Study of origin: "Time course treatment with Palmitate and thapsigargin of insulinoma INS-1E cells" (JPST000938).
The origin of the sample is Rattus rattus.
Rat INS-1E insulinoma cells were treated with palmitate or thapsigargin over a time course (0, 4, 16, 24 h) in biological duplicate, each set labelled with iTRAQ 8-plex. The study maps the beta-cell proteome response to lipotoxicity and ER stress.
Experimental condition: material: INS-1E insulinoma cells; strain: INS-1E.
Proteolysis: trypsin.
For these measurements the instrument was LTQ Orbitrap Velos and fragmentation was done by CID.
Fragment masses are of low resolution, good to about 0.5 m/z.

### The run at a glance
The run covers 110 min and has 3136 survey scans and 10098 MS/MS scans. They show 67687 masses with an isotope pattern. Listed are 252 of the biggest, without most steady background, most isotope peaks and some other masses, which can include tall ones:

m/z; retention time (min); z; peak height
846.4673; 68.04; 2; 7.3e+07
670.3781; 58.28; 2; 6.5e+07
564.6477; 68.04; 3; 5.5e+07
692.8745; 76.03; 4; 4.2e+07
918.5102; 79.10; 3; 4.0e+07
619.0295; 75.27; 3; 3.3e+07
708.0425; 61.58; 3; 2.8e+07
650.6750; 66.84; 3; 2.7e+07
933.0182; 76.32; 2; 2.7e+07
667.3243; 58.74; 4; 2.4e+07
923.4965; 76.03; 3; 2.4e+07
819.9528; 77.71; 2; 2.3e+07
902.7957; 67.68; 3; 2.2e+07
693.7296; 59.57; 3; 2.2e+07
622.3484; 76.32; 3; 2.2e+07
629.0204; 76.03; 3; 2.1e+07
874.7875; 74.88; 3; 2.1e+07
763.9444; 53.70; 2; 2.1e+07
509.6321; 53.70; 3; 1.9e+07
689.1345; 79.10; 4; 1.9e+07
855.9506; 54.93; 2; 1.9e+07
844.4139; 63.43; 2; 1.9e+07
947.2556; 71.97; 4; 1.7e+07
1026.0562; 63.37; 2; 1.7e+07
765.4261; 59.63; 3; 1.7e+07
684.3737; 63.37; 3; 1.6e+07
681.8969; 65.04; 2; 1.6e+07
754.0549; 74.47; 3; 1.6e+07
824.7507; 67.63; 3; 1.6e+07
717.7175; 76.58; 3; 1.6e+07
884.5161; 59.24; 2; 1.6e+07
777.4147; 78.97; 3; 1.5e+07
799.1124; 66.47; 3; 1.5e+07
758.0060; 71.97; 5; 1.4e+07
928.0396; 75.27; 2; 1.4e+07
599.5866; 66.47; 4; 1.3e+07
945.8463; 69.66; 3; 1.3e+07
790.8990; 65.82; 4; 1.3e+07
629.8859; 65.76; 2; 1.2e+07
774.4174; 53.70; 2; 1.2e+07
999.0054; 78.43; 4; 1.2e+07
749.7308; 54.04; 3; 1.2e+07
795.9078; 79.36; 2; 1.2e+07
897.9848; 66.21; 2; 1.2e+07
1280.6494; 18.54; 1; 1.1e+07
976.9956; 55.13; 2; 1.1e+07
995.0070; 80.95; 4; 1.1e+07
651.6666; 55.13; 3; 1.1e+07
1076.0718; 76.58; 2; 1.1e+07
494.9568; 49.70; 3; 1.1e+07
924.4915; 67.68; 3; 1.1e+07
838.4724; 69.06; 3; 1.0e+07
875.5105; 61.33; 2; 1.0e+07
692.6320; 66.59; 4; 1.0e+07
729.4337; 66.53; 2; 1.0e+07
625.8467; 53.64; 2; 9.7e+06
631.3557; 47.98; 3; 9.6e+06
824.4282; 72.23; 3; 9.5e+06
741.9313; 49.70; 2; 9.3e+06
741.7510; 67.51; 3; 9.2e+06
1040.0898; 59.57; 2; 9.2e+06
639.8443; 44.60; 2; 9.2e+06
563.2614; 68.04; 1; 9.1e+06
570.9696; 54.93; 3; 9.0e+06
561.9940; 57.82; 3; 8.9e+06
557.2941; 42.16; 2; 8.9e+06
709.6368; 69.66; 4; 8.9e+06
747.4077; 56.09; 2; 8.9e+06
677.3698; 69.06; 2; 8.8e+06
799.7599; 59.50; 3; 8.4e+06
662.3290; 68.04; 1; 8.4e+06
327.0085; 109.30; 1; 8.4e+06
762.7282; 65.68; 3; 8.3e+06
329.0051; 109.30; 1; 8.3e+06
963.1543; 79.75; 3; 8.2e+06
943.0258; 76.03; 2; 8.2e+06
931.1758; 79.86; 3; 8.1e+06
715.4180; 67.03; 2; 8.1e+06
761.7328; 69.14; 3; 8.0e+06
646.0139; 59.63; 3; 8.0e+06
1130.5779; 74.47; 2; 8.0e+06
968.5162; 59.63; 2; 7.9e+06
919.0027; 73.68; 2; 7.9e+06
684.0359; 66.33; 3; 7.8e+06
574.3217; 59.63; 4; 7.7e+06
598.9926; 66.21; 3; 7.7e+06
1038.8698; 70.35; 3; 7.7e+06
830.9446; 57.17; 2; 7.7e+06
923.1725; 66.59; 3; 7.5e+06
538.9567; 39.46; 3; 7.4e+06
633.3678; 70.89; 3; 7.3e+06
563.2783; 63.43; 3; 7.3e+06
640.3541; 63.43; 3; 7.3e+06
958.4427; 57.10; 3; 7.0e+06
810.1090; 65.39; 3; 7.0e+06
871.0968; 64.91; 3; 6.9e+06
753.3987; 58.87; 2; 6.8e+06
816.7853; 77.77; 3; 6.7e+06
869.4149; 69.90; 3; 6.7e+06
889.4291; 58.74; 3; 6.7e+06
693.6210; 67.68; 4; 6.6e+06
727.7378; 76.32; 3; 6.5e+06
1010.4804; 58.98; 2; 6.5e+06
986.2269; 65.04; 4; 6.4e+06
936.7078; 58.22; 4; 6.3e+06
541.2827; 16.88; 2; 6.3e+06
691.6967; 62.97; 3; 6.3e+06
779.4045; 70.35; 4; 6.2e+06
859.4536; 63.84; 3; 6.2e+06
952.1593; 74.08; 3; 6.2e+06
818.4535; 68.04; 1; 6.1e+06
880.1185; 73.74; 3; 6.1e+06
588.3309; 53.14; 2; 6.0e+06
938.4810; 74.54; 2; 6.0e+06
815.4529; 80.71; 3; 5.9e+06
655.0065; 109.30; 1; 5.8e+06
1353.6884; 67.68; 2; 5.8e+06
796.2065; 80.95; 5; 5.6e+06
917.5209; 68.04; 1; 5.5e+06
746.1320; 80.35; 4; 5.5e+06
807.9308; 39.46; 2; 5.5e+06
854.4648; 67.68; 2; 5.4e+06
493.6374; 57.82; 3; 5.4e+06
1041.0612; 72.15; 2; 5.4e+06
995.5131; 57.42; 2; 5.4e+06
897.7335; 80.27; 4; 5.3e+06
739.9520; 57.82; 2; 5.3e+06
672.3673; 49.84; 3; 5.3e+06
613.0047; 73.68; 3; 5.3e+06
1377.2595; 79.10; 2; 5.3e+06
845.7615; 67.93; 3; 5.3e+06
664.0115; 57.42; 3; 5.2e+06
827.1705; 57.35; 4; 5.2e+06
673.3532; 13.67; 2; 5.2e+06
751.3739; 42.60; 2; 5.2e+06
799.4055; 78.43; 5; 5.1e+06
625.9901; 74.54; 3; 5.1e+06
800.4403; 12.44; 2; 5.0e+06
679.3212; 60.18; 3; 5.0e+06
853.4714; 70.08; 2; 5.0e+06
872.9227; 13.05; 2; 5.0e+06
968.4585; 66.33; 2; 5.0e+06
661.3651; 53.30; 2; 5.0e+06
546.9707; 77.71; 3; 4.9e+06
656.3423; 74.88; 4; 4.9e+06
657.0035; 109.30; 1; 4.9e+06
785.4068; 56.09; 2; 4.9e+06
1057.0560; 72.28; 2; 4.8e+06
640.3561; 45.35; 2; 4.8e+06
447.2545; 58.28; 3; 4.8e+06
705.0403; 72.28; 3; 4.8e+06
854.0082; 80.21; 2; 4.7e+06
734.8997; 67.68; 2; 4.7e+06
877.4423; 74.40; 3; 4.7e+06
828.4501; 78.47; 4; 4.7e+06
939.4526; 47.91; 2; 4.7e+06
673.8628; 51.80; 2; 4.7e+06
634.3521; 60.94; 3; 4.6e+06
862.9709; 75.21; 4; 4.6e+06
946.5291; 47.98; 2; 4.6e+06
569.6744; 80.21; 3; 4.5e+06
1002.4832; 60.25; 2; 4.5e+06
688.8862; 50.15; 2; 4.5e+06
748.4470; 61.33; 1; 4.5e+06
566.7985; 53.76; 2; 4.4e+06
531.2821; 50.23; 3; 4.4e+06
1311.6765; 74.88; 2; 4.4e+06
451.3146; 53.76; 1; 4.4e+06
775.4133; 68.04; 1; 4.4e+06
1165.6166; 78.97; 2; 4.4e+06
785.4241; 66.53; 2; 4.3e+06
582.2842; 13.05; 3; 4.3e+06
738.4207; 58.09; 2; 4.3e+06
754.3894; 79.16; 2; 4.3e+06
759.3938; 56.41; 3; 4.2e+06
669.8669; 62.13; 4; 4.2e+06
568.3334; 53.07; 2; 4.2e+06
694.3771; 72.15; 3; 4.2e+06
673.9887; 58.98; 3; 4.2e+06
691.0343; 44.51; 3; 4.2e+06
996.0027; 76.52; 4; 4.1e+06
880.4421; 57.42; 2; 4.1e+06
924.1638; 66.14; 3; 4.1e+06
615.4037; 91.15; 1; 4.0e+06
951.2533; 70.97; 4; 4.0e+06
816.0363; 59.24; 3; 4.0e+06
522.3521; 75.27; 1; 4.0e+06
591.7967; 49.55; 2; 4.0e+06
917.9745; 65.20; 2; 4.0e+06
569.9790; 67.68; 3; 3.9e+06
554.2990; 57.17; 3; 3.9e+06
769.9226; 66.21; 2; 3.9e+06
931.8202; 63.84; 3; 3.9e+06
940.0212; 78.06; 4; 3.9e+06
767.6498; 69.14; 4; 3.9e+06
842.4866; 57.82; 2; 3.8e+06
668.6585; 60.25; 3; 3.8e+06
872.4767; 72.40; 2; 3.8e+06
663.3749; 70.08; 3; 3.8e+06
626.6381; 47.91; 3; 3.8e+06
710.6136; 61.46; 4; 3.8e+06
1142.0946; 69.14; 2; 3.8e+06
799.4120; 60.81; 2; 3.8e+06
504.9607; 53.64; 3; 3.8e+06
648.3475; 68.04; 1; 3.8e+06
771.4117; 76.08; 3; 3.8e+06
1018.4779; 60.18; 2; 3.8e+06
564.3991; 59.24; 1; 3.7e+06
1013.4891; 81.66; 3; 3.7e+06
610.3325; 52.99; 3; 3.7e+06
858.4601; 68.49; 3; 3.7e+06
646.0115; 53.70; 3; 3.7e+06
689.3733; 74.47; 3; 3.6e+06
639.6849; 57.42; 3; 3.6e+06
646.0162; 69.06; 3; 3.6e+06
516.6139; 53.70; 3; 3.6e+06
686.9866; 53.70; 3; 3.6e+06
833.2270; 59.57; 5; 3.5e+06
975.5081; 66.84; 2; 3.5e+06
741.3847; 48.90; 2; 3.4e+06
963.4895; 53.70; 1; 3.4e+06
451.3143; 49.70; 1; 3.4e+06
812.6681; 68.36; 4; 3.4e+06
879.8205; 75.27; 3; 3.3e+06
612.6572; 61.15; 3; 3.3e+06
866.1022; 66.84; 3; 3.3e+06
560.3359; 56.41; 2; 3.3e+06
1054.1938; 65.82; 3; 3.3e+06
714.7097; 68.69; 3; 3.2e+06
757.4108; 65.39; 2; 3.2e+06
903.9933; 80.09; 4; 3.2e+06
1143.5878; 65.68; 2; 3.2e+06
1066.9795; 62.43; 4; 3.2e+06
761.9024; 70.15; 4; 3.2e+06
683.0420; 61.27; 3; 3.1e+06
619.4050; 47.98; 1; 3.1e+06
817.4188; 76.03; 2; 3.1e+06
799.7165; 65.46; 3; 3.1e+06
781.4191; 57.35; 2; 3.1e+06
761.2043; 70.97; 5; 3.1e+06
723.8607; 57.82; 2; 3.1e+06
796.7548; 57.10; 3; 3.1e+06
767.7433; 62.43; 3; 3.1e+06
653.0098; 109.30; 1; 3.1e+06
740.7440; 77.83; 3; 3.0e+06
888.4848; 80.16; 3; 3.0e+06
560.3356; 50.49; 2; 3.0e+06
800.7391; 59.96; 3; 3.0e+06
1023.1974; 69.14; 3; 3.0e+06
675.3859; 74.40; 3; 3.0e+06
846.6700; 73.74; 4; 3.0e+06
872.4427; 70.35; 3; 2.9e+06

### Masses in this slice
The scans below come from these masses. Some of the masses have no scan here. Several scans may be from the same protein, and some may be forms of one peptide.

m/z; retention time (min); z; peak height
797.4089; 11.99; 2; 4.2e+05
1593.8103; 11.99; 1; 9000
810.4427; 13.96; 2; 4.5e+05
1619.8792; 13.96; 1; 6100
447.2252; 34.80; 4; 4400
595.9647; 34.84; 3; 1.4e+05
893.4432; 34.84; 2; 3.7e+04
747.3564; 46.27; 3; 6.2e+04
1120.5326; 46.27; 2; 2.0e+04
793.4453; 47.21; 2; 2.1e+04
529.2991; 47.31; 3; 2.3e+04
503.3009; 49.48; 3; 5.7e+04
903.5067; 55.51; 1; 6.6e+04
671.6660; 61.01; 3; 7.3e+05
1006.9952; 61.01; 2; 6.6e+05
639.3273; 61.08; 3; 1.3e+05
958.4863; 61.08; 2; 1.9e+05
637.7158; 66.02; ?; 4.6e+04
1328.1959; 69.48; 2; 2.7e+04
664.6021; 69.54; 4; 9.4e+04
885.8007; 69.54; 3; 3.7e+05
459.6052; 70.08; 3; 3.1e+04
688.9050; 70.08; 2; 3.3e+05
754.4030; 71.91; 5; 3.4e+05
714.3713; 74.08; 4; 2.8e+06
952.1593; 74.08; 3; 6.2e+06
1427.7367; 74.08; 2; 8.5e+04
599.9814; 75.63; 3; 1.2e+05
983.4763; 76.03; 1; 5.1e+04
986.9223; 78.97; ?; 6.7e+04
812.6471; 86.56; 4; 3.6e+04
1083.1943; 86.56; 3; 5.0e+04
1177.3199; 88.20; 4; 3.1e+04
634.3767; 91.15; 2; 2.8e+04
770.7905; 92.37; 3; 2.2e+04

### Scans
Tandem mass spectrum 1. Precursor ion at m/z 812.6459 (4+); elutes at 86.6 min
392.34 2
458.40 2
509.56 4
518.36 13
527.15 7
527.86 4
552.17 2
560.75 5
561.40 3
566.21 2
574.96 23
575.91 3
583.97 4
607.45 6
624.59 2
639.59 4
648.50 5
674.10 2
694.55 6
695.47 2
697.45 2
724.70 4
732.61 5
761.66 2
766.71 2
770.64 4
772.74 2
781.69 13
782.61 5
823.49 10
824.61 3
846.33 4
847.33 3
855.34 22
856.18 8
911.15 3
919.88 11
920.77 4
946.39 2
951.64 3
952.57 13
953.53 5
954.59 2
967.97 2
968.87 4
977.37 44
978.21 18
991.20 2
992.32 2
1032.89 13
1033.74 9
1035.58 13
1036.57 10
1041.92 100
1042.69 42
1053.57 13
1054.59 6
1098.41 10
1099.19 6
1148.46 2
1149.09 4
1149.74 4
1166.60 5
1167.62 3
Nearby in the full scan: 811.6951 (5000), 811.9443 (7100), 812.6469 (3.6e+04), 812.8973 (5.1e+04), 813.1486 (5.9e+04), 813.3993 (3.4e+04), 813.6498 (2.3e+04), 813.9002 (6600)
Peak annotations:
| m/z | ion |
|---|---|
| 781.69 | y14(2+) |
| 855.34 | y15(2+) |
| 977.37 | y17(2+) |
| 1041.92 | y18(2+) |
| 1098.41 | y19(2+) |
| 392.34 | b1 |
| 607.45 | b3 |
| 694.55 | b4 |
| 823.49 | b5 |
| 952.57 | b6 |
| 1053.57 | b7 |
| 1166.60 | b8 |
| 1035.58 | b7-H2O |
| 695.47 | b4 isotope |
| 824.61 | b5 isotope |
| 953.53 | b6 isotope |
| 1054.59 | b7 isotope |
| 1167.62 | b8 isotope |
Possible peptides:
#1 (itraq8)-STNSEETIEDEFNTVLLAVGRDSC(cam)TR	99%

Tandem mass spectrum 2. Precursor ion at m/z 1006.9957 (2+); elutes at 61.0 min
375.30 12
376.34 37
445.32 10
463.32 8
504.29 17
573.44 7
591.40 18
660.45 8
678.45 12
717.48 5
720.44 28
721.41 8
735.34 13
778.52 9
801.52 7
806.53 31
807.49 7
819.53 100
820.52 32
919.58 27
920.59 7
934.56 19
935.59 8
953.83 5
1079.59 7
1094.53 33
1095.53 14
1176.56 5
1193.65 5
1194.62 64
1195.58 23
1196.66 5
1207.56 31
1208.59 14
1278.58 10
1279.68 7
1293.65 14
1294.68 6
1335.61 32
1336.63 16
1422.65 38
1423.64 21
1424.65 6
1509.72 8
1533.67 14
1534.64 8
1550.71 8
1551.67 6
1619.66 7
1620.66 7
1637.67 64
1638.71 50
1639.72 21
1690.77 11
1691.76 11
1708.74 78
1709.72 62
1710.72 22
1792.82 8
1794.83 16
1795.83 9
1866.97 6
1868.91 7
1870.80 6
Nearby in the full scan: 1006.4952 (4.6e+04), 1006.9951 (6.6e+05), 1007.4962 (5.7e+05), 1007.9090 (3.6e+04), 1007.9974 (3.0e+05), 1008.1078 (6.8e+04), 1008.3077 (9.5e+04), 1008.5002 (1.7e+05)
Peak annotations:
| m/z | ion |
|---|---|
| 375.30 | y3 |
| 504.29 | y4 |
| 720.44 | y6 |
| 934.56 | y8 |
| 1094.53 | y9 |
| 1207.56 | y10 |
| 1278.58 | y11 |
| 1335.61 | y12 |
| 1422.65 | y13 |
| 1550.71 | y14 |
| 1637.67 | y15 |
| 376.34 | b1 |
| 463.32 | b2 |
| 591.40 | b3 |
| 678.45 | b4 |
| 735.34 | b5 |
| 806.53 | b6 |
| 919.58 | b7 |
| 1079.59 | b8 |
| 1194.62 | b9 |
| 1293.65 | b10 |
| 1509.72 | b12 |
| 801.52 | y7-H2O |
| 1533.67 | y14-NH3 |
| 1619.66 | y15-H2O |
| 445.32 | b2-H2O |
| 573.44 | b3-H2O |
| 660.45 | b4-H2O |
| 717.48 | b5-H2O |
| 1176.56 | b9-H2O |
| 778.52 | a6 |
| 819.53 | y7 or y15(2+) |
| 721.41 | y6 isotope |
| 807.49 | b6 isotope |
| 920.59 | b7 isotope |
| 935.59 | y8 isotope |
| 1095.53 | y9 isotope |
| 1195.58 | b9 isotope |
| 1208.59 | y10 isotope |
| 1279.68 | y11 isotope |
| 1294.68 | b10 isotope |
| 1336.63 | y12 isotope |
| 1423.64 | y13 isotope |
| 1534.64 | y14-NH3 isotope |
| 1551.67 | y14 isotope |
| 1620.66 | y15-H2O isotope |
Possible peptides:
#1 (itraq8)-ASQSGALC(cam)DVSEELSR	99%

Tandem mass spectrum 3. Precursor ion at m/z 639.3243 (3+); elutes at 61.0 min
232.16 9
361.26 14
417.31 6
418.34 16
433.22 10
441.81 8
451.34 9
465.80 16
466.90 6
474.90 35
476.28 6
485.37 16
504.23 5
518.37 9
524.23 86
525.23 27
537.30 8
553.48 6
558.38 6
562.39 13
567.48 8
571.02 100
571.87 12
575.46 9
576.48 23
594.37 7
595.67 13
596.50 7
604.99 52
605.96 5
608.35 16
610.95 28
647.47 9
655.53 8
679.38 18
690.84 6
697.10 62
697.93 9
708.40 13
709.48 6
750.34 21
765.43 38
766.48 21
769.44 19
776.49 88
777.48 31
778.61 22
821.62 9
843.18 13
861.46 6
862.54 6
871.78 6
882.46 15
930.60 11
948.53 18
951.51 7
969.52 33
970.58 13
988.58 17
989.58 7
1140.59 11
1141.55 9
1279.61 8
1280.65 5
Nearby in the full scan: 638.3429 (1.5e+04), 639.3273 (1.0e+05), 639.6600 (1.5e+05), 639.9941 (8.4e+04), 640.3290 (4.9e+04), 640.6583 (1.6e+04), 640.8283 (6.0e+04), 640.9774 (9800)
Peak annotations:
| m/z | ion |
|---|---|
| 232.16 | y2 |
| 361.26 | y3 |
| 524.23 | y4 |
| 708.40 | y6 |
| 765.43 | y7 |
| 1140.59 | y10 |
| 571.02 | y10(2+) |
| 750.34 | y14(2+) |
| 418.34 | b1 |
| 647.47 | b4 |
| 776.49 | b5 |
| 988.58 | b7 |
| 604.99 | b9(2+) |
| 1279.61 | b10 |
| 697.10 | b11(2+) |
| 843.18 | b13(2+) |
| 558.38 | b3-H2O |
| 567.48 | b8-H2O(2+) |
| 769.44 | b12-H2O(2+) |
| 576.48 | b3 or b8(2+) |
| 525.23 | y4 isotope |
| 709.48 | y6 isotope |
| 766.48 | y7 isotope |
| 777.48 | b5 isotope |
| 989.58 | b7 isotope |
| 1141.55 | y10 isotope |
| 1280.65 | b10 isotope |
Possible peptides:
#1 (itraq8)-IGTAEPDYGALYEGR	99%

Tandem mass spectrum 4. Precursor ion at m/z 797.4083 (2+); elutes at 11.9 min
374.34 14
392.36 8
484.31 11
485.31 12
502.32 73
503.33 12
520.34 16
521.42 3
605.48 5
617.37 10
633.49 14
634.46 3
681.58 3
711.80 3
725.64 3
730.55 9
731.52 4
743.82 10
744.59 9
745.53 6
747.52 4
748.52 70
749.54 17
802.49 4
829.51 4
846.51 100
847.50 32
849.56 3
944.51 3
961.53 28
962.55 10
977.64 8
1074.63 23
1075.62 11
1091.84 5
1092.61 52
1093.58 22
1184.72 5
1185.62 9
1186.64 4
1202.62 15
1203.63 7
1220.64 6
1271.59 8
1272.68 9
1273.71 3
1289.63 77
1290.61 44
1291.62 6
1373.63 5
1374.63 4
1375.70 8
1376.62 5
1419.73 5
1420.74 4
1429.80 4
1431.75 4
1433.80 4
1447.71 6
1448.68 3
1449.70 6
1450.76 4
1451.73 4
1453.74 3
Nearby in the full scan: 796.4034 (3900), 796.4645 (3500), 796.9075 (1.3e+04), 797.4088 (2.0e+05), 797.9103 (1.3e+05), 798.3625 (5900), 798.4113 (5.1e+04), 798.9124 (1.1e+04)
Peak annotations:
| m/z | ion |
|---|---|
| 374.34 | y3 |
| 502.32 | y4 |
| 617.37 | y5 |
| 846.51 | y7 |
| 961.53 | y8 |
| 1074.63 | y9 |
| 1202.62 | y10 |
| 392.36 | b1 |
| 520.34 | b2 |
| 633.49 | b3 |
| 748.52 | b4 |
| 849.56 | b5 |
| 977.64 | b6 |
| 1092.61 | b7 |
| 1220.64 | b8 |
| 1419.73 | b10 |
| 484.31 | y4-H2O |
| 485.31 | y4-NH3 |
| 829.51 | y7-NH3 |
| 944.51 | y8-NH3 |
| 1184.72 | y10-H2O |
| 1185.62 | y10-NH3 |
| 730.55 | b4-H2O |
| 605.48 | a3 |
| 521.42 | b2 isotope |
| 634.46 | b3 isotope |
| 749.54 | b4 isotope |
| 847.50 | y7 isotope |
| 962.55 | y8 isotope |
| 1093.58 | b7 isotope |
| 1186.64 | y10-NH3 isotope |
| 1420.74 | b10 isotope |
Possible peptides:
#1 (itraq8)-SQLDTQDQAQR	99%

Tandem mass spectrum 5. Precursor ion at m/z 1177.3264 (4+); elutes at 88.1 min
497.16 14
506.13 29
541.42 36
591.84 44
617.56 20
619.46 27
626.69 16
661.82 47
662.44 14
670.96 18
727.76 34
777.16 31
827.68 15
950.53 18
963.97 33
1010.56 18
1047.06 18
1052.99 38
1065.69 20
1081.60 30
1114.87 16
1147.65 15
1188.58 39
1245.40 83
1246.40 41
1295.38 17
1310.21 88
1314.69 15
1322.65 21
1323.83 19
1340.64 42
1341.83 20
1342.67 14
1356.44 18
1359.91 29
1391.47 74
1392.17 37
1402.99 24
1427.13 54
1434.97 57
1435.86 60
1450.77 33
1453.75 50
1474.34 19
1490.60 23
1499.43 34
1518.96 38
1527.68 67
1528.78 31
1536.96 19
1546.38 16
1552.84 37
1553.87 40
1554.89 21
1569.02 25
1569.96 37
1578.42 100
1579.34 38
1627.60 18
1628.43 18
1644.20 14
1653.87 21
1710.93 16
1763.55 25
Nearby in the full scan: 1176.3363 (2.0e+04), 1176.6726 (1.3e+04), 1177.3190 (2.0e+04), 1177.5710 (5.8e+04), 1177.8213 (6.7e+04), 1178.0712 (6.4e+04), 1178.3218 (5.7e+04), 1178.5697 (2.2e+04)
Peak annotations:
| m/z | ion |
|---|---|
| 1114.87 | y19(2+) |
| 1245.40 | y21(2+) |
| 1391.47 | y23(2+) |
| 1434.97 | y24(2+) |
| 1527.68 | y26(2+) |
| 1627.60 | y28(2+) |
| 619.46 | b3 |
| 1010.56 | b6 |
| 1081.60 | b7 |
| 1340.64 | b10 |
| 670.96 | b10(2+) |
| 1453.75 | b11 |
| 1552.84 | b12 |
| 1653.87 | b13 |
| 1710.93 | b14 |
| 1322.65 | b10-H2O |
| 506.13 | b2 or b6(2+) |
| 827.68 | b13(2+) or y14(2+) |
| 1323.83 | b10-H2O isotope |
| 1341.83 | b10 isotope |
| 1553.87 | b12 isotope |
Possible peptides:
#1 (itraq8)-SNLFEDATSALVTGQSYENM(ox)VTEIMSM(diox)GYEREQVIAALR	15%
#2 (itraq8)-SNLFEDATSALVTGQSYENMVTEIM(ox)SM(diox)GYEREQVIAALR	10%
#3 (itraq8)-SNLFEDATSALVTGQSYENM(ox)VTEIM(diox)SMGYEREQVIAALR	5%

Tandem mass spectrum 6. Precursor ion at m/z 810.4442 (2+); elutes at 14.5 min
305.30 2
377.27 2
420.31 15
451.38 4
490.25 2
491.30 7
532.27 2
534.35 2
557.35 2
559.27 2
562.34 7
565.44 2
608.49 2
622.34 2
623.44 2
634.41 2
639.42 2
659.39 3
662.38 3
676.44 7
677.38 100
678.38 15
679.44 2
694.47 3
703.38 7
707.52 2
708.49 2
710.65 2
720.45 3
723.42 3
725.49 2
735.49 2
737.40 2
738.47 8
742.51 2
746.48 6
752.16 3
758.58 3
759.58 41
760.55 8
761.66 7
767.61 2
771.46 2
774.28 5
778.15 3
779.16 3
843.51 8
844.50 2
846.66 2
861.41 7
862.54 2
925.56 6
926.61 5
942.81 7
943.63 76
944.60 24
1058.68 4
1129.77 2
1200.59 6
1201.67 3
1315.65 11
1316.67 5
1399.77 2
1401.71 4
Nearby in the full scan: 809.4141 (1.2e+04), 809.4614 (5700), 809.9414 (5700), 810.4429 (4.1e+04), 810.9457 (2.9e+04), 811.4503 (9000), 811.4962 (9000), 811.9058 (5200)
Peak annotations:
| m/z | ion |
|---|---|
| 451.38 | y1 |
| 565.44 | y2 |
| 662.38 | y3 |
| 759.58 | y4 |
| 846.66 | y5 |
| 943.63 | y6 |
| 1058.68 | y7 |
| 1129.77 | y8 |
| 1200.59 | y9 |
| 420.31 | b1 |
| 491.30 | b2 |
| 562.34 | b3 |
| 677.38 | b4 |
| 774.28 | b5 |
| 861.41 | b6 |
| 925.56 | y6-H2O |
| 659.39 | b4-H2O |
| 843.51 | b6-H2O |
| 534.35 | a3 |
| 746.48 | a5 |
| 678.38 | b4 isotope |
| 760.55 | y4 isotope |
| 844.50 | b6-H2O isotope |
| 862.54 | b6 isotope |
| 944.60 | y6 isotope |
| 1201.67 | y9 isotope |
Possible peptides:
#1 (itraq8)-DAADPSPPNK(itraq8)	99%

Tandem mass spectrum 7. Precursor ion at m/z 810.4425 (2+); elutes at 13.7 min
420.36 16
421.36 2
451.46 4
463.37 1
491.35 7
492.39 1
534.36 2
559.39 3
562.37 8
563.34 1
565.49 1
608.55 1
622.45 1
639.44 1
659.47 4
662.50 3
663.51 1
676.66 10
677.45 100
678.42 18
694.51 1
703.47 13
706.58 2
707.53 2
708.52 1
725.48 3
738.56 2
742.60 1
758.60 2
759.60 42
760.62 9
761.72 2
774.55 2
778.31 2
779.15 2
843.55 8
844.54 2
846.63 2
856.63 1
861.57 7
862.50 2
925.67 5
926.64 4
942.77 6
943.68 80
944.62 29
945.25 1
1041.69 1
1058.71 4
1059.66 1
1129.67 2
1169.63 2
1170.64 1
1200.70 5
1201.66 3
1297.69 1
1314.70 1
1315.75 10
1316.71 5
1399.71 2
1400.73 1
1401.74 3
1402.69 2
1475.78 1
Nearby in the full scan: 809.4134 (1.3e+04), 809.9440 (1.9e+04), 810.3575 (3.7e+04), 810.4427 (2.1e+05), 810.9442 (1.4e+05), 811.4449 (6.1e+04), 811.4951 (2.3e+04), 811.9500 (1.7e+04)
Same precursor as scan 6. Recurring here: that scan's y2, y3, y4, y5, y6, y7, y8 and y9.
Peak annotations:
| m/z | ion |
|---|---|
| 451.46 | y1 |
| 565.49 | y2 |
| 662.50 | y3 |
| 759.60 | y4 |
| 846.63 | y5 |
| 943.68 | y6 |
| 1058.71 | y7 |
| 1129.67 | y8 |
| 1200.70 | y9 |
| 420.36 | b1 |
| 491.35 | b2 |
| 562.37 | b3 |
| 677.45 | b4 |
| 774.55 | b5 |
| 861.57 | b6 |
| 925.67 | y6-H2O |
| 659.47 | b4-H2O |
| 843.55 | b6-H2O |
| 421.36 | b1 isotope |
| 492.39 | b2 isotope |
| 563.34 | b3 isotope |
| 663.51 | y3 isotope |
| 678.42 | b4 isotope |
| 760.62 | y4 isotope |
| 844.54 | b6-H2O isotope |
| 862.50 | b6 isotope |
| 944.62 | y6 isotope |
| 1059.66 | y7 isotope |
| 1201.66 | y9 isotope |
Possible peptides:
#1 (itraq8)-DAADPSPPNK(itraq8)	99%

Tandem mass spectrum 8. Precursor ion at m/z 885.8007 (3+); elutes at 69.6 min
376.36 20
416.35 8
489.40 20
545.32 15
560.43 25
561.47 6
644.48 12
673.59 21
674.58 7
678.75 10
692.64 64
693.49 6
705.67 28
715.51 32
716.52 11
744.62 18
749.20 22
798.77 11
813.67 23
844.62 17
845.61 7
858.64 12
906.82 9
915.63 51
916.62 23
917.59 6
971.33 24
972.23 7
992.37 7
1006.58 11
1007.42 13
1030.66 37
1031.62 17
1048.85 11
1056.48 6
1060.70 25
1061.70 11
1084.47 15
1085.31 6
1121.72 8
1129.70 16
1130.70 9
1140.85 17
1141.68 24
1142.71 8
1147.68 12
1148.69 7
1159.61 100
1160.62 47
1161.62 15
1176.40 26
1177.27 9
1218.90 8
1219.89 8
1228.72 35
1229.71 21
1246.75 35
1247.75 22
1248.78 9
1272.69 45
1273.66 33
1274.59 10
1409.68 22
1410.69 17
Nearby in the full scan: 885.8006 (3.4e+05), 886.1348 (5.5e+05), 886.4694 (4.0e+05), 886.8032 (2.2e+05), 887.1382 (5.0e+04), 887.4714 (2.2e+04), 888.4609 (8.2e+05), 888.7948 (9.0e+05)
Peak annotations:
| m/z | ion |
|---|---|
| 416.35 | y3 |
| 545.32 | y4 |
| 644.48 | y5 |
| 715.51 | y6 |
| 844.62 | y7 |
| 915.63 | y8 |
| 1030.66 | y9 |
| 1159.61 | y10 |
| 1272.69 | y11 |
| 1409.68 | y12 |
| 705.67 | y12(2+) |
| 798.77 | y14(2+) |
| 992.37 | y18(2+) |
| 1048.85 | y19(2+) |
| 1084.47 | y20(2+) |
| 1140.85 | y21(2+) |
| 376.36 | b1 |
| 489.40 | b2 |
| 560.43 | b3 |
| 673.59 | b4 |
| 744.62 | b5 |
| 858.64 | b6 |
| 1060.70 | b8 |
| 1147.68 | b9 |
| 1246.75 | b10 |
| 692.64 | b11(2+) |
| 749.20 | b12(2+) |
| 813.67 | b13(2+) |
| 906.82 | b15(2+) |
| 971.33 | b16(2+) |
| 1006.58 | b17(2+) |
| 1056.48 | b18(2+) |
| 1141.68 | y10-H2O |
| 1129.70 | b9-H2O |
| 1228.72 | b10-H2O |
| 561.47 | b3 isotope |
| 674.58 | b4 isotope |
| 716.52 | y6 isotope |
| 845.61 | y7 isotope |
| 916.62 | y8 isotope |
| 1031.62 | y9 isotope |
| 1061.70 | b8 isotope |
| 1142.71 | y10-H2O isotope |
| 1148.69 | b9 isotope |
| 1160.62 | y10 isotope |
| 1247.75 | b10 isotope |
| 1273.66 | y11 isotope |
| 1410.69 | y12 isotope |
Possible peptides:
#1 (itraq8)-ALALANSDSVHIEDAEAVEQLR	99%

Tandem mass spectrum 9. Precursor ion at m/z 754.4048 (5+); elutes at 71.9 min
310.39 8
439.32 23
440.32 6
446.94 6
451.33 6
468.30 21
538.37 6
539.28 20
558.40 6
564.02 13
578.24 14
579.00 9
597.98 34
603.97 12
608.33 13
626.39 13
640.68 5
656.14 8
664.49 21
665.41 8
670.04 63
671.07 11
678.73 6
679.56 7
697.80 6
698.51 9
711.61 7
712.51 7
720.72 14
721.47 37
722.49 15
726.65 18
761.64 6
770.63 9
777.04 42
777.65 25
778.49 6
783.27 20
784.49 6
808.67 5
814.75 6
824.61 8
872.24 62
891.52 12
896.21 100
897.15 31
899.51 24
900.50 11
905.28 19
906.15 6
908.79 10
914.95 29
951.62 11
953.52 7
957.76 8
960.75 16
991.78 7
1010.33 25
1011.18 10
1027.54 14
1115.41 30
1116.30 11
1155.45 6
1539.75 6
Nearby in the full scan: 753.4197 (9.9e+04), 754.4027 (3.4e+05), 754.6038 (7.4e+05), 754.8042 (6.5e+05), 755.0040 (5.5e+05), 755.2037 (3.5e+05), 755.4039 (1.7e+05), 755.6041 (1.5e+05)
Peak annotations: no assignments
Possible peptides: not identified

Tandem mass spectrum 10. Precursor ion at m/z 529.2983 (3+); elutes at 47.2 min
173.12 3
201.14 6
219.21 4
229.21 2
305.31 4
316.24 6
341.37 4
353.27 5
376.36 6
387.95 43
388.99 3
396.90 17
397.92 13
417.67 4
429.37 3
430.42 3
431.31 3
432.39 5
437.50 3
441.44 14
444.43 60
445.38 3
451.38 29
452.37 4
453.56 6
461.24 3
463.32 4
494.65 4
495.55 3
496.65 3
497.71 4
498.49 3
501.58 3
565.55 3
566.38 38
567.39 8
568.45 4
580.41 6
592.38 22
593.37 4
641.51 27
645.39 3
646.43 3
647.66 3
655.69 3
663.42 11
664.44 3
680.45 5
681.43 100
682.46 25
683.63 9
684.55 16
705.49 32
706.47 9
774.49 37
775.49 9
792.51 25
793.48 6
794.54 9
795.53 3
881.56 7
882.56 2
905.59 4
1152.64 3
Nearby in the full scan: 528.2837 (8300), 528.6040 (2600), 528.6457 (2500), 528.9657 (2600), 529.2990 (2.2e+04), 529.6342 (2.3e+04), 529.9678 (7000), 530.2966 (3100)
Peak annotations:
| m/z | ion |
|---|---|
| 451.38 | y1 |
| 566.38 | y2 |
| 681.43 | y3 |
| 341.37 | y3(2+) |
| 794.54 | y4 |
| 881.56 | y5 |
| 441.44 | y5(2+) |
| 376.36 | b1 |
| 463.32 | b2 |
| 592.38 | b3 |
| 705.49 | b4 |
| 353.27 | b4(2+) |
| 792.51 | b5 |
| 396.90 | b5(2+) |
| 905.59 | b6 |
| 663.42 | y3-H2O |
| 774.49 | b5-H2O |
| 387.95 | b5-H2O(2+) |
| 444.43 | b6-H2O(2+) |
| 452.37 | y1 isotope |
| 567.39 | y2 isotope |
| 593.37 | b3 isotope |
| 682.46 | y3 isotope |
| 706.47 | b4 isotope |
| 775.49 | b5-H2O isotope |
| 793.48 | b5 isotope |
| 795.53 | y4 isotope |
| 882.56 | y5 isotope |
Possible peptides:
#1 (itraq8)-ASEISIDDK(itraq8)	99%

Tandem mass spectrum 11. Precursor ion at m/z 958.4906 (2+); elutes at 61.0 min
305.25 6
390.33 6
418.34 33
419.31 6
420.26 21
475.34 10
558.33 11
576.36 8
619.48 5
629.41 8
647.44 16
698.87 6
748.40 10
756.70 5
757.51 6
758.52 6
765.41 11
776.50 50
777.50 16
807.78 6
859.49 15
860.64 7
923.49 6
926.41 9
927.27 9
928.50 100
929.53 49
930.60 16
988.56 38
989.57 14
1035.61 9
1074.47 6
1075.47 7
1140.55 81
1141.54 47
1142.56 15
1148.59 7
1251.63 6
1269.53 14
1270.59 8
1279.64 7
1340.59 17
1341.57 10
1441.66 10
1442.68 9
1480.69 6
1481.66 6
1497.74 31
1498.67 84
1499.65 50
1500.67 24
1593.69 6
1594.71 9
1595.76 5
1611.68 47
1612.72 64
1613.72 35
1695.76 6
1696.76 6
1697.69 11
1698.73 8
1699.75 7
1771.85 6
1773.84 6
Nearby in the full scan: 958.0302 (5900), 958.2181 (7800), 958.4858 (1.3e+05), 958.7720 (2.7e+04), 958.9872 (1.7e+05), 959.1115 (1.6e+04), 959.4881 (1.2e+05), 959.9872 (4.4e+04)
Same neutral mass as scan 3, at another charge and at about the same time. Recurring here: that scan's b1, b4, b5, b7, b10, y7 and y10.
Peak annotations:
| m/z | ion |
|---|---|
| 765.41 | y7 |
| 928.50 | y8 |
| 1140.55 | y10 |
| 1269.53 | y11 |
| 1340.59 | y12 |
| 1441.66 | y13 |
| 1498.67 | y14 |
| 418.34 | b1 |
| 475.34 | b2 |
| 576.36 | b3 |
| 647.44 | b4 |
| 776.50 | b5 |
| 988.56 | b7 |
| 1279.64 | b10 |
| 1480.69 | y14-H2O |
| 558.33 | b3-H2O |
| 629.41 | b4-H2O |
| 758.52 | b5-H2O |
| 390.33 | a1 |
| 619.48 | a4 |
| 748.40 | y7-NH3 or a5 |
| 419.31 | b1 isotope |
| 777.50 | b5 isotope |
| 929.53 | y8 isotope |
| 989.57 | b7 isotope |
| 1141.54 | y10 isotope |
| 1270.59 | y11 isotope |
| 1341.57 | y12 isotope |
| 1442.68 | y13 isotope |
| 1499.65 | y14 isotope |
Possible peptides:
#1 (itraq8)-IGTAEPDYGALYEGR	99%

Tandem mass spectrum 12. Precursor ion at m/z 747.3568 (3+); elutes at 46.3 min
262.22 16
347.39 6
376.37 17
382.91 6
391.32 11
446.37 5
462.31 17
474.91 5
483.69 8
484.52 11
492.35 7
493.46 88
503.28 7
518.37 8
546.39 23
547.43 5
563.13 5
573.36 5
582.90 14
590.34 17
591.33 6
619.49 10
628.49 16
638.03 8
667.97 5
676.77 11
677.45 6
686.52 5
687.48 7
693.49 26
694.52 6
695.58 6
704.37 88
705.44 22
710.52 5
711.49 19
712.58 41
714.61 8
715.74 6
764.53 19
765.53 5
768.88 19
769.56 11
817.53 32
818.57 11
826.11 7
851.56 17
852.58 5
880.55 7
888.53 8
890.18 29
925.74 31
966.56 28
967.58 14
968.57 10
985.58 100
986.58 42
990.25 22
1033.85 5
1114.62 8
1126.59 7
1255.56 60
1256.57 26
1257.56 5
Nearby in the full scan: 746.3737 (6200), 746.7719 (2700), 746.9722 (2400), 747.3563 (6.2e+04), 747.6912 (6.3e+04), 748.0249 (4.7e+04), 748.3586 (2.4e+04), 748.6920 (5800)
Peak annotations:
| m/z | ion |
|---|---|
| 262.22 | y2 |
| 391.32 | y3 |
| 462.31 | y4 |
| 590.34 | y5 |
| 704.37 | y6 |
| 817.53 | y7 |
| 888.53 | y8 |
| 985.58 | y9 |
| 493.46 | y9(2+) |
| 1114.62 | y10 |
| 638.03 | y11(2+) |
| 695.58 | y12(2+) |
| 376.37 | b1 |
| 546.39 | b3 |
| 693.49 | b4 |
| 764.53 | b5 |
| 851.56 | b6 |
| 966.56 | b7 |
| 1126.59 | b8 |
| 1255.56 | b9 |
| 628.49 | b9(2+) |
| 676.77 | b10(2+) |
| 712.58 | b11(2+) |
| 768.88 | b12(2+) |
| 826.11 | b13(2+) |
| 890.18 | b14(2+) |
| 925.74 | b15(2+) |
| 990.25 | b16(2+) |
| 573.36 | y5-NH3 |
| 484.52 | y9-H2O(2+) |
| 619.49 | b9-H2O(2+) |
| 667.97 | b10-H2O(2+) |
| 518.37 | a3 |
| 547.43 | b3 isotope |
| 591.33 | y5 isotope |
| 694.52 | b4 isotope |
| 705.44 | y6 isotope |
| 818.57 | y7 isotope |
| 852.58 | b6 isotope |
| 967.58 | b7 isotope |
| 986.58 | y9 isotope |
| 1256.57 | b9 isotope |
Possible peptides:
#1 (itraq8)-AGIM(ox)ASDC(cam)EPALNQAESR	99%

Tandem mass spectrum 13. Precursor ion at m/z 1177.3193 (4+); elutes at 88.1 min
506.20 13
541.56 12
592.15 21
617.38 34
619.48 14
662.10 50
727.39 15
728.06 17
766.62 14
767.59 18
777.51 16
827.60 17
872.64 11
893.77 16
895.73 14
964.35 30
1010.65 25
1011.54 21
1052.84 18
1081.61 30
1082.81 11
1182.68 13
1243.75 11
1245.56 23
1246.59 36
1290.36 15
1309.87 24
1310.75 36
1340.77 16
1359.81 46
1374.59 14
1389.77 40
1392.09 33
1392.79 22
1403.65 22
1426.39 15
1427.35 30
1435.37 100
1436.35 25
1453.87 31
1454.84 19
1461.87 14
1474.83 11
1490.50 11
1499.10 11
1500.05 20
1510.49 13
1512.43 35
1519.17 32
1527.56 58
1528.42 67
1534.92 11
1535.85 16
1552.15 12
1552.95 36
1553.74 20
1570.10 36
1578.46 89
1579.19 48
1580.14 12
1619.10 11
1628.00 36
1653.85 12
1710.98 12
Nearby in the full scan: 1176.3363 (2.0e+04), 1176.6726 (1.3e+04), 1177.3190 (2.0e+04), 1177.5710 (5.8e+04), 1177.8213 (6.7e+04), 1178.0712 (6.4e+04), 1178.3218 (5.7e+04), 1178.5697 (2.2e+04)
Peak annotations:
| m/z | ion |
|---|---|
| 893.77 | y15(2+) |
| 1245.56 | y21(2+) |
| 1309.87 | y22(2+) |
| 1499.10 | y25(2+) |
| 1527.56 | y26(2+) |
| 619.48 | b3 |
| 766.62 | b4 |
| 895.73 | b5 |
| 1010.65 | b6 |
| 1081.61 | b7 |
| 541.56 | b7(2+) |
| 1182.68 | b8 |
| 1340.77 | b10 |
| 1453.87 | b11 |
| 1552.95 | b12 |
| 1653.85 | b13 |
| 1710.98 | b14 |
| 1570.10 | b26(2+) |
| 1534.92 | b12-H2O |
| 1535.85 | b12-NH3 |
| 506.20 | b2 or b6(2+) |
| 1011.54 | b6 isotope |
| 1082.81 | b7 isotope |
| 1454.84 | b11 isotope |
Possible peptides:
#1 (itraq8)-SNLFEDATSALVTGQSYENM(ox)VTEIMSM(diox)GYEREQVIAALR	20%
#2 (itraq8)-SNLFEDATSALVTGQSYENM(ox)VTEIM(diox)SMGYEREQVIAALR	10%
#3 (itraq8)-SNLFEDATSALVTGQSYENMVTEIM(ox)SM(diox)GYEREQVIAALR	5%

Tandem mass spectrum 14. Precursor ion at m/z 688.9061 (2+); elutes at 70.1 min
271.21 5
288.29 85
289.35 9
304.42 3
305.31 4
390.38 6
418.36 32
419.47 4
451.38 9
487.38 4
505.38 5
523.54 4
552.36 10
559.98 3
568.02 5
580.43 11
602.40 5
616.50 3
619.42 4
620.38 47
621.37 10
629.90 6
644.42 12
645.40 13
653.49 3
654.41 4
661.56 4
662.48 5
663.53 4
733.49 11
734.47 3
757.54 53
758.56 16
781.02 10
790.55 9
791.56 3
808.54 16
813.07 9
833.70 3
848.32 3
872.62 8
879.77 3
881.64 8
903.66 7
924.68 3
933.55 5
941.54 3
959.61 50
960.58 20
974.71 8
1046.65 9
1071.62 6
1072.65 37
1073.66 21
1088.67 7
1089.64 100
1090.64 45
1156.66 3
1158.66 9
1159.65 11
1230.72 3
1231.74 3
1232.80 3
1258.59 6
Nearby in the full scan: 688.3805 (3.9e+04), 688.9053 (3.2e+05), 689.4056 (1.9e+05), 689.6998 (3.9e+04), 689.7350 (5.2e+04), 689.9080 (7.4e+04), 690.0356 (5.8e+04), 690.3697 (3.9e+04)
Peak annotations:
| m/z | ion |
|---|---|
| 288.29 | y2 |
| 644.42 | y6 |
| 757.54 | y7 |
| 872.62 | y8 |
| 959.61 | y9 |
| 418.36 | b1 |
| 505.38 | b2 |
| 620.38 | b3 |
| 733.49 | b4 |
| 790.55 | b5 |
| 903.66 | b6 |
| 974.71 | b7 |
| 1089.64 | b8 |
| 271.21 | y2-NH3 |
| 941.54 | y9-H2O |
| 487.38 | b2-H2O |
| 602.40 | b3-H2O |
| 1071.62 | b8-H2O |
| 390.38 | a1 |
| 419.47 | b1 isotope |
| 621.37 | b3 isotope |
| 734.47 | b4 isotope |
| 758.56 | y7 isotope |
| 791.56 | b5 isotope |
| 960.58 | y9 isotope |
| 1090.64 | b8 isotope |
Possible peptides:
#1 (itraq8)-ISDIGLADLR	99%

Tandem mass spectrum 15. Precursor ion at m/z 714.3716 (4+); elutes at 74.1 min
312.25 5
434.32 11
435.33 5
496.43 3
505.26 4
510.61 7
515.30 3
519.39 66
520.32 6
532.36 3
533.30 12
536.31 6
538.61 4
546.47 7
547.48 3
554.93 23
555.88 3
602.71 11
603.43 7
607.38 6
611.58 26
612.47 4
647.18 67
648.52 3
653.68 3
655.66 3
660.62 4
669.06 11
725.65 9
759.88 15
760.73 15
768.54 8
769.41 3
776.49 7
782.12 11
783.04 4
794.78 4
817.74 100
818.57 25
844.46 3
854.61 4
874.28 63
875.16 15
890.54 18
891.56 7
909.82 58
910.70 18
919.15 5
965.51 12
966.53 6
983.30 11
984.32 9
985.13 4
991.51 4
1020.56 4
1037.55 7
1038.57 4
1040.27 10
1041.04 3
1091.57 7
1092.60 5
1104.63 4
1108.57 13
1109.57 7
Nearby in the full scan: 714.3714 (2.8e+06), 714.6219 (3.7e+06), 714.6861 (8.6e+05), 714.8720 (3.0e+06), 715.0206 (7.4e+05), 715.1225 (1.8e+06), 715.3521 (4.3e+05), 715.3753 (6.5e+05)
Peak annotations:
| m/z | ion |
|---|---|
| 312.25 | y2 |
| 965.51 | y8 |
| 647.18 | y11(2+) |
| 759.88 | y13(2+) |
| 874.28 | y15(2+) |
| 909.82 | y16(2+) |
| 983.30 | y17(2+) |
| 1040.27 | y18(2+) |
| 1104.63 | y19(2+) |
| 434.32 | b1 |
| 533.30 | b2 |
| 776.49 | b4 |
| 890.54 | b5 |
| 1037.55 | b6 |
| 519.39 | b6(2+) |
| 1108.57 | b7 |
| 554.93 | b7(2+) |
| 669.06 | b9(2+) |
| 782.12 | b11(2+) |
| 515.30 | b2-H2O |
| 1020.56 | b6-NH3 |
| 505.26 | a2 |
| 611.58 | y10(2+) or b8(2+) |
| 817.74 | b12(2+) or y14(2+) |
| 891.56 | b5 isotope |
| 966.53 | y8 isotope |
| 1038.57 | b6 isotope |
| 1109.57 | b7 isotope |
Possible peptides:
#1 (itraq8)-EVNENFAIDLIAQQPVNEVDHR	99%

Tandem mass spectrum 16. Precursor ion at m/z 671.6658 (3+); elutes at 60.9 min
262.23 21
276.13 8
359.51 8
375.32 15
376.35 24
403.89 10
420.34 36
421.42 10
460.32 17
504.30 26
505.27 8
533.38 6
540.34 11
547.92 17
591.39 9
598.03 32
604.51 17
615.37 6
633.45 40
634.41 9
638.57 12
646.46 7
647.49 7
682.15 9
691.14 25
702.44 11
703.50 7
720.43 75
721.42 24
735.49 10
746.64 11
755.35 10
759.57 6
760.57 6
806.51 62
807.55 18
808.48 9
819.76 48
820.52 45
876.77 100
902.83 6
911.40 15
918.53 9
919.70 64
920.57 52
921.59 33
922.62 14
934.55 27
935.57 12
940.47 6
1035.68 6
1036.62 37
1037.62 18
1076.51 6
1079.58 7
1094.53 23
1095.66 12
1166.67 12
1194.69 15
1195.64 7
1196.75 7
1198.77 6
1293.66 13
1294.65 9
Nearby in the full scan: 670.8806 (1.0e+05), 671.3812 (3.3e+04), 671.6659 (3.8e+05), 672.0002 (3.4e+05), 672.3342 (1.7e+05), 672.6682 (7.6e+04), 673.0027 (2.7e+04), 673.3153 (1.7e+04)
The same neutral mass as scan 2, at another charge and at about the same time. The peaks in common include scan 2's b8, b9, b10, y3, y4, y6, y8 and y9.
Peak annotations:
| m/z | ion |
|---|---|
| 262.23 | y2 |
| 375.32 | y3 |
| 504.30 | y4 |
| 633.45 | y5 |
| 720.43 | y6 |
| 934.55 | y8 |
| 1094.53 | y9 |
| 547.92 | y9(2+) |
| 604.51 | y10(2+) |
| 376.35 | b1 |
| 591.39 | b3 |
| 735.49 | b5 |
| 806.51 | b6 |
| 403.89 | b6(2+) |
| 460.32 | b7(2+) |
| 1079.58 | b8 |
| 540.34 | b8(2+) |
| 1194.69 | b9 |
| 598.03 | b9(2+) |
| 1293.66 | b10 |
| 691.14 | b11(2+) |
| 755.35 | b12(2+) |
| 876.77 | b14(2+) |
| 615.37 | y5-H2O |
| 702.44 | y6-H2O |
| 1076.51 | y9-H2O |
| 638.57 | b10-H2O(2+) |
| 682.15 | b11-H2O(2+) |
| 746.64 | b12-H2O(2+) |
| 819.76 | y15(2+) or b13(2+) |
| 919.70 | b7 or b15(2+) |
| 505.27 | y4 isotope |
| 634.41 | y5 isotope |
| 721.42 | y6 isotope |
| 807.55 | b6 isotope |
| 935.57 | y8 isotope |
| 1095.66 | y9 isotope |
| 1195.64 | b9 isotope |
| 1294.65 | b10 isotope |
Possible peptides:
#1 (itraq8)-ASQSGALC(cam)DVSEELSR	99%

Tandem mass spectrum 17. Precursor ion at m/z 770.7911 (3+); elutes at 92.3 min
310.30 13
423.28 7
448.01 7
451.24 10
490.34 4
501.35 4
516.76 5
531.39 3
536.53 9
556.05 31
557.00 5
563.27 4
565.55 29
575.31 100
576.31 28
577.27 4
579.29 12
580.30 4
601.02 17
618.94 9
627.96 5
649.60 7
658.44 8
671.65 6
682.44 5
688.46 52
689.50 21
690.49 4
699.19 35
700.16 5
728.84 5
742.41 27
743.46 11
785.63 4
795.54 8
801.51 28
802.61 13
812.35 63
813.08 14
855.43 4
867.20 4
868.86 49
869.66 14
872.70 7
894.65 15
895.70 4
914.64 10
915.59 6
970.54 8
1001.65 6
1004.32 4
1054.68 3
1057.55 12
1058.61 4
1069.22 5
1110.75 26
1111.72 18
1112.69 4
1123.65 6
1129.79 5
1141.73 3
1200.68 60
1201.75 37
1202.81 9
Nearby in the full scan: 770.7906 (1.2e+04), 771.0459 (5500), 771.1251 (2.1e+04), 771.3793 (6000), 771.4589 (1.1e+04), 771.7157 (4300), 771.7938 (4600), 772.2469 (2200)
Peak annotations:
| m/z | ion |
|---|---|
| 575.31 | y5 |
| 688.46 | y6 |
| 801.51 | y7 |
| 914.64 | y8 |
| 1110.75 | y10 |
| 556.05 | y10(2+) |
| 531.39 | b2 |
| 872.70 | b5 |
| 1001.65 | b6 |
| 1129.79 | b8 |
| 565.55 | b8(2+) |
| 1200.68 | b9 |
| 601.02 | b9(2+) |
| 649.60 | b10(2+) |
| 699.19 | b11(2+) |
| 812.35 | b13(2+) |
| 868.86 | b14(2+) |
| 1054.68 | b7-H2O |
| 576.31 | y5 isotope |
| 689.50 | y6 isotope |
| 802.61 | y7 isotope |
| 915.59 | y8 isotope |
| 1201.75 | b9 isotope |
Possible peptides:
#1 (itraq8)-ILLDIEAGAPVLLIPESSR	99%

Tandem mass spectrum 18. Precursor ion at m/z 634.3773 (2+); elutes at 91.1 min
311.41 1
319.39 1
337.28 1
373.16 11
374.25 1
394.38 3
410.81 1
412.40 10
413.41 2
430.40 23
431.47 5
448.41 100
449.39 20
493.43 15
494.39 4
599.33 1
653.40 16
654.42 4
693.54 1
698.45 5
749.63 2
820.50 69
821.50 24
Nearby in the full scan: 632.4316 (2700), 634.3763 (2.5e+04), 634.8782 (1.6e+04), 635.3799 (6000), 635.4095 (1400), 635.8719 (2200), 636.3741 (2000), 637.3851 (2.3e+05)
Peak annotations: no assignments
Possible peptides: unassigned

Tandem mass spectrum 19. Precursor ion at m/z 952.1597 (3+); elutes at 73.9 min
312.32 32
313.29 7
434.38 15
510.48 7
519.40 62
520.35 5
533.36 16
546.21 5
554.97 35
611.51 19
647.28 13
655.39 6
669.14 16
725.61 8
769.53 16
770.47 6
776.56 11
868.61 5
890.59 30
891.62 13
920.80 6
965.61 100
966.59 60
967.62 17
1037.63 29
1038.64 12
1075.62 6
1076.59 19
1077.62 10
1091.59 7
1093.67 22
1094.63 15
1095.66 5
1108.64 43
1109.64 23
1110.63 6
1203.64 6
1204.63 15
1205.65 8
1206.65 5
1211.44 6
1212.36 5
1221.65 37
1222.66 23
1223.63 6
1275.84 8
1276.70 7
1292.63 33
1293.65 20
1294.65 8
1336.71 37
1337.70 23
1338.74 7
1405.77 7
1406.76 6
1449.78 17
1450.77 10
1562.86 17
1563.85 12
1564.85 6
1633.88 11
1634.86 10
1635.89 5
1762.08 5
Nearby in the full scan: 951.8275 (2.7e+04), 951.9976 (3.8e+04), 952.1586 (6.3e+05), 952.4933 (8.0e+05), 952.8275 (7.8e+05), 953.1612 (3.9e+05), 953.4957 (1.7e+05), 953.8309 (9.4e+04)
The same neutral mass as scan 15, at another charge and at about the same time. The peaks in common include that scan's b5, b6, b6(2+), b7, b7(2+), b9(2+), y2 and y8.
Peak annotations:
| m/z | ion |
|---|---|
| 312.32 | y2 |
| 655.39 | y5 |
| 769.53 | y6 |
| 868.61 | y7 |
| 965.61 | y8 |
| 1093.67 | y9 |
| 1292.63 | y11 |
| 1405.77 | y12 |
| 1211.44 | y21(2+) |
| 434.38 | b1 |
| 533.36 | b2 |
| 776.56 | b4 |
| 890.59 | b5 |
| 1037.63 | b6 |
| 519.40 | b6(2+) |
| 1108.64 | b7 |
| 554.97 | b7(2+) |
| 1336.71 | b9 |
| 669.14 | b9(2+) |
| 1449.78 | b10 |
| 725.61 | b10(2+) |
| 1562.86 | b11 |
| 1762.08 | b13 |
| 1075.62 | y9-H2O |
| 1076.59 | y9-NH3 |
| 611.51 | y10(2+) or b8(2+) |
| 647.28 | y11(2+) or b3 |
| 1204.63 | y10-NH3 or b8-NH3 |
| 1221.65 | y10 or b8 |
| 1633.88 | y14 or b12 |
| 770.47 | y6 isotope |
| 891.62 | b5 isotope |
| 966.59 | y8 isotope |
| 1038.64 | b6 isotope |
| 1077.62 | y9-NH3 isotope |
| 1094.63 | y9 isotope |
| 1109.64 | b7 isotope |
| 1293.65 | y11 isotope |
| 1337.70 | b9 isotope |
| 1406.76 | y12 isotope |
| 1450.77 | b10 isotope |
| 1563.85 | b11 isotope |
Possible peptides:
#1 (itraq8)-EVNENFAIDLIAQQPVNEVDHR	99%

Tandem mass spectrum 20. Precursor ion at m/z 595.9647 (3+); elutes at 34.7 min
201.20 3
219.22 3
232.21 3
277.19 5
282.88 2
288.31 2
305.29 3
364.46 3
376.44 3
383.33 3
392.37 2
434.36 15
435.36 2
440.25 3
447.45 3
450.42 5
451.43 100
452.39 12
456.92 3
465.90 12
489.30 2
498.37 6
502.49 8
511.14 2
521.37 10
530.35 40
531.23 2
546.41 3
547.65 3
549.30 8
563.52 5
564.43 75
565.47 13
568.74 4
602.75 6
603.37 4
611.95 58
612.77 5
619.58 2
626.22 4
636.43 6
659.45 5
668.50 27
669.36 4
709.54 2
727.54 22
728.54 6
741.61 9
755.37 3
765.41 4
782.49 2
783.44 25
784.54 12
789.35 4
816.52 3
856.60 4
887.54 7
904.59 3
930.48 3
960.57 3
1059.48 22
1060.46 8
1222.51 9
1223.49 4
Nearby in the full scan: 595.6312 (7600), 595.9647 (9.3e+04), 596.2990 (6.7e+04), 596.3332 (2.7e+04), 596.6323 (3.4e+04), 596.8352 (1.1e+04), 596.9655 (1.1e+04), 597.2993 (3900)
Peak annotations:
| m/z | ion |
|---|---|
| 451.43 | y1 |
| 564.43 | y2 |
| 282.88 | y2(2+) |
| 727.54 | y3 |
| 364.46 | y3(2+) |
| 856.60 | y4 |
| 502.49 | y5(2+) |
| 434.36 | b1 |
| 549.30 | b2 |
| 636.43 | b3 |
| 783.44 | b4 |
| 930.48 | b5 |
| 465.90 | b5(2+) |
| 1059.48 | b6 |
| 530.35 | b6(2+) |
| 1222.51 | b7 |
| 611.95 | b7(2+) |
| 668.50 | b8(2+) |
| 709.54 | y3-H2O |
| 765.41 | b4-H2O |
| 383.33 | b4-H2O(2+) |
| 659.45 | b8-H2O(2+) |
| 521.37 | a2 or b6-H2O(2+) |
| 435.36 | b1 isotope |
| 452.39 | y1 isotope |
| 565.47 | y2 isotope |
| 728.54 | y3 isotope |
| 784.54 | b4 isotope |
| 1060.46 | b6 isotope |
| 1223.49 | b7 isotope |
Possible peptides:
#1 (itraq8)-EDSM(ox)M(ox)EYLK(itraq8)	99%

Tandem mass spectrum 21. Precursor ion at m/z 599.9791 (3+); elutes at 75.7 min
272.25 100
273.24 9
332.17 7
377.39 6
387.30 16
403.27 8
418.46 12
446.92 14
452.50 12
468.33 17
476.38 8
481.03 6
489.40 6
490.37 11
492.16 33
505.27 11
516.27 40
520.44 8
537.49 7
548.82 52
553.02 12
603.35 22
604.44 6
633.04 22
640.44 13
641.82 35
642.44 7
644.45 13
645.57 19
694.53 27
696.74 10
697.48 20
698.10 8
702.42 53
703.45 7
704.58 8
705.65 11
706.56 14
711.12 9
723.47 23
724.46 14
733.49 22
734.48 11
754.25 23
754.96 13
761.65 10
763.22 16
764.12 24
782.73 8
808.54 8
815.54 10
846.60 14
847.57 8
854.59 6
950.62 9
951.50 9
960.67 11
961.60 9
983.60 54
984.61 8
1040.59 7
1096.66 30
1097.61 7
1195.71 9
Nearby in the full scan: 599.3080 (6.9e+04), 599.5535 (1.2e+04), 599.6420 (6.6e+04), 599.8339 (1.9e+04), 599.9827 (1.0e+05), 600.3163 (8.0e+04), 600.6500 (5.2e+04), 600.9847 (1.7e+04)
Peak annotations:
| m/z | ion |
|---|---|
| 272.25 | y2 |
| 387.30 | y3 |
| 516.27 | y4 |
| 603.35 | y5 |
| 702.42 | y6 |
| 815.54 | y7 |
| 553.02 | y9(2+) |
| 468.33 | b1 |
| 694.53 | b3 |
| 854.59 | b4 |
| 983.60 | b5 |
| 1096.66 | b6 |
| 548.82 | b6(2+) |
| 1195.71 | b7 |
| 641.82 | b8(2+) |
| 706.56 | b9(2+) |
| 764.12 | b10(2+) |
| 633.04 | b8-H2O(2+) |
| 697.48 | b9-H2O(2+) |
| 754.96 | b10-H2O(2+) |
| 604.44 | y5 isotope |
| 703.45 | y6 isotope |
| 984.61 | b5 isotope |
| 1097.61 | b6 isotope |
Possible peptides:
#1 (itraq8)-YLLC(cam)ELVSEDPR	90%

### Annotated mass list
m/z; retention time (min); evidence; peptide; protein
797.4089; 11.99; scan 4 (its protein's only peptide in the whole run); (itraq8)-SQLDTQDQAQR; Rars2 (rests on one peptide)
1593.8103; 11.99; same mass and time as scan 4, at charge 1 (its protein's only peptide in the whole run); (itraq8)-SQLDTQDQAQR; Rars2 (rests on one peptide)
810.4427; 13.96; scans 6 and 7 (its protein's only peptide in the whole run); (itraq8)-DAADPSPPNK(itraq8); Wac (rests on one peptide)
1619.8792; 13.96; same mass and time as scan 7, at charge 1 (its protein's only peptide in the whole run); (itraq8)-DAADPSPPNK(itraq8); Wac (rests on one peptide)
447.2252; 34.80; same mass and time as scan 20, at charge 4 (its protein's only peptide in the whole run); (itraq8)-EDSM(ox)M(ox)EYLK(itraq8); Rdx (rests on one peptide)
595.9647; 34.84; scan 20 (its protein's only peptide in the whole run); (itraq8)-EDSM(ox)M(ox)EYLK(itraq8); Rdx (rests on one peptide)
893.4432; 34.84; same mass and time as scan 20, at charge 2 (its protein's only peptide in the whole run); (itraq8)-EDSM(ox)M(ox)EYLK(itraq8); Rdx (rests on one peptide)
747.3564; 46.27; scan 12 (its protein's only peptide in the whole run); (itraq8)-AGIM(ox)ASDC(cam)EPALNQAESR; Ncdn (rests on one peptide)
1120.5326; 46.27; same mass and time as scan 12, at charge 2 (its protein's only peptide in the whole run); (itraq8)-AGIM(ox)ASDC(cam)EPALNQAESR; Ncdn (rests on one peptide)
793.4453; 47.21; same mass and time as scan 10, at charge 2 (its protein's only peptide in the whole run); (itraq8)-ASEISIDDK(itraq8); Ftsj3 (rests on one peptide)
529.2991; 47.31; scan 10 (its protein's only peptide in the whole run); (itraq8)-ASEISIDDK(itraq8); Ftsj3 (rests on one peptide)
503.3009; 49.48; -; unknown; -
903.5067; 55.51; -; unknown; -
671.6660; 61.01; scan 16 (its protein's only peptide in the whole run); (itraq8)-ASQSGALC(cam)DVSEELSR; Txlna (rests on one peptide)
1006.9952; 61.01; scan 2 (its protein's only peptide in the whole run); (itraq8)-ASQSGALC(cam)DVSEELSR; Txlna (rests on one peptide)
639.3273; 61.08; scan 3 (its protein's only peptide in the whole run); (itraq8)-IGTAEPDYGALYEGR; Plcg1 (rests on one peptide)
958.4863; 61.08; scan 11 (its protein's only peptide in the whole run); (itraq8)-IGTAEPDYGALYEGR; Plcg1 (rests on one peptide)
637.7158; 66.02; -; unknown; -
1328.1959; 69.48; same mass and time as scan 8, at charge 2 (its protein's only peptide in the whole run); (itraq8)-ALALANSDSVHIEDAEAVEQLR; Esrra (rests on one peptide)
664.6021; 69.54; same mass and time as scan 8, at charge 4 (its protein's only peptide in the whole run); (itraq8)-ALALANSDSVHIEDAEAVEQLR; Esrra (rests on one peptide)
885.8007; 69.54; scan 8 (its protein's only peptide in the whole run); (itraq8)-ALALANSDSVHIEDAEAVEQLR; Esrra (rests on one peptide)
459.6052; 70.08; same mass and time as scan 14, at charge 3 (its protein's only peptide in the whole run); (itraq8)-ISDIGLADLR; Abcc5 (rests on one peptide)
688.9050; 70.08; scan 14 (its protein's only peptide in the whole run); (itraq8)-ISDIGLADLR; Abcc5 (rests on one peptide)
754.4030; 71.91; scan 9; unknown; -
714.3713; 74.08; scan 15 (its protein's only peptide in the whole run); (itraq8)-EVNENFAIDLIAQQPVNEVDHR; Ndufs6 (rests on one peptide)
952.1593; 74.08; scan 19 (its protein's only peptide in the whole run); (itraq8)-EVNENFAIDLIAQQPVNEVDHR; Ndufs6 (rests on one peptide)
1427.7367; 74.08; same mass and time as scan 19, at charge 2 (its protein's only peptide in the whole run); (itraq8)-EVNENFAIDLIAQQPVNEVDHR; Ndufs6 (rests on one peptide)
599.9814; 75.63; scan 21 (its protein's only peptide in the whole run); (itraq8)-YLLC(cam)ELVSEDPR; Pop5 (rests on one peptide)
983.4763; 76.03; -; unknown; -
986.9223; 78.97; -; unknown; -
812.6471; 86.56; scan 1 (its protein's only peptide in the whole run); (itraq8)-STNSEETIEDEFNTVLLAVGRDSC(cam)TR; Txnrd1 (rests on one peptide)
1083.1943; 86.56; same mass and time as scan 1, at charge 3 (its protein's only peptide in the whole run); (itraq8)-STNSEETIEDEFNTVLLAVGRDSC(cam)TR; Txnrd1 (rests on one peptide)
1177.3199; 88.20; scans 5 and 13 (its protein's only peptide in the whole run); (itraq8)-SNLFEDATSALVTGQSYENM(ox)VTEIMSM(diox)GYEREQVIAALR (only a guess); Rad23b, if the peptide is right (rests on one peptide)
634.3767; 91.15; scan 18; unknown; -
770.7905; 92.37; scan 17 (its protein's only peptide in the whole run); (itraq8)-ILLDIEAGAPVLLIPESSR; Vps13d (rests on one peptide)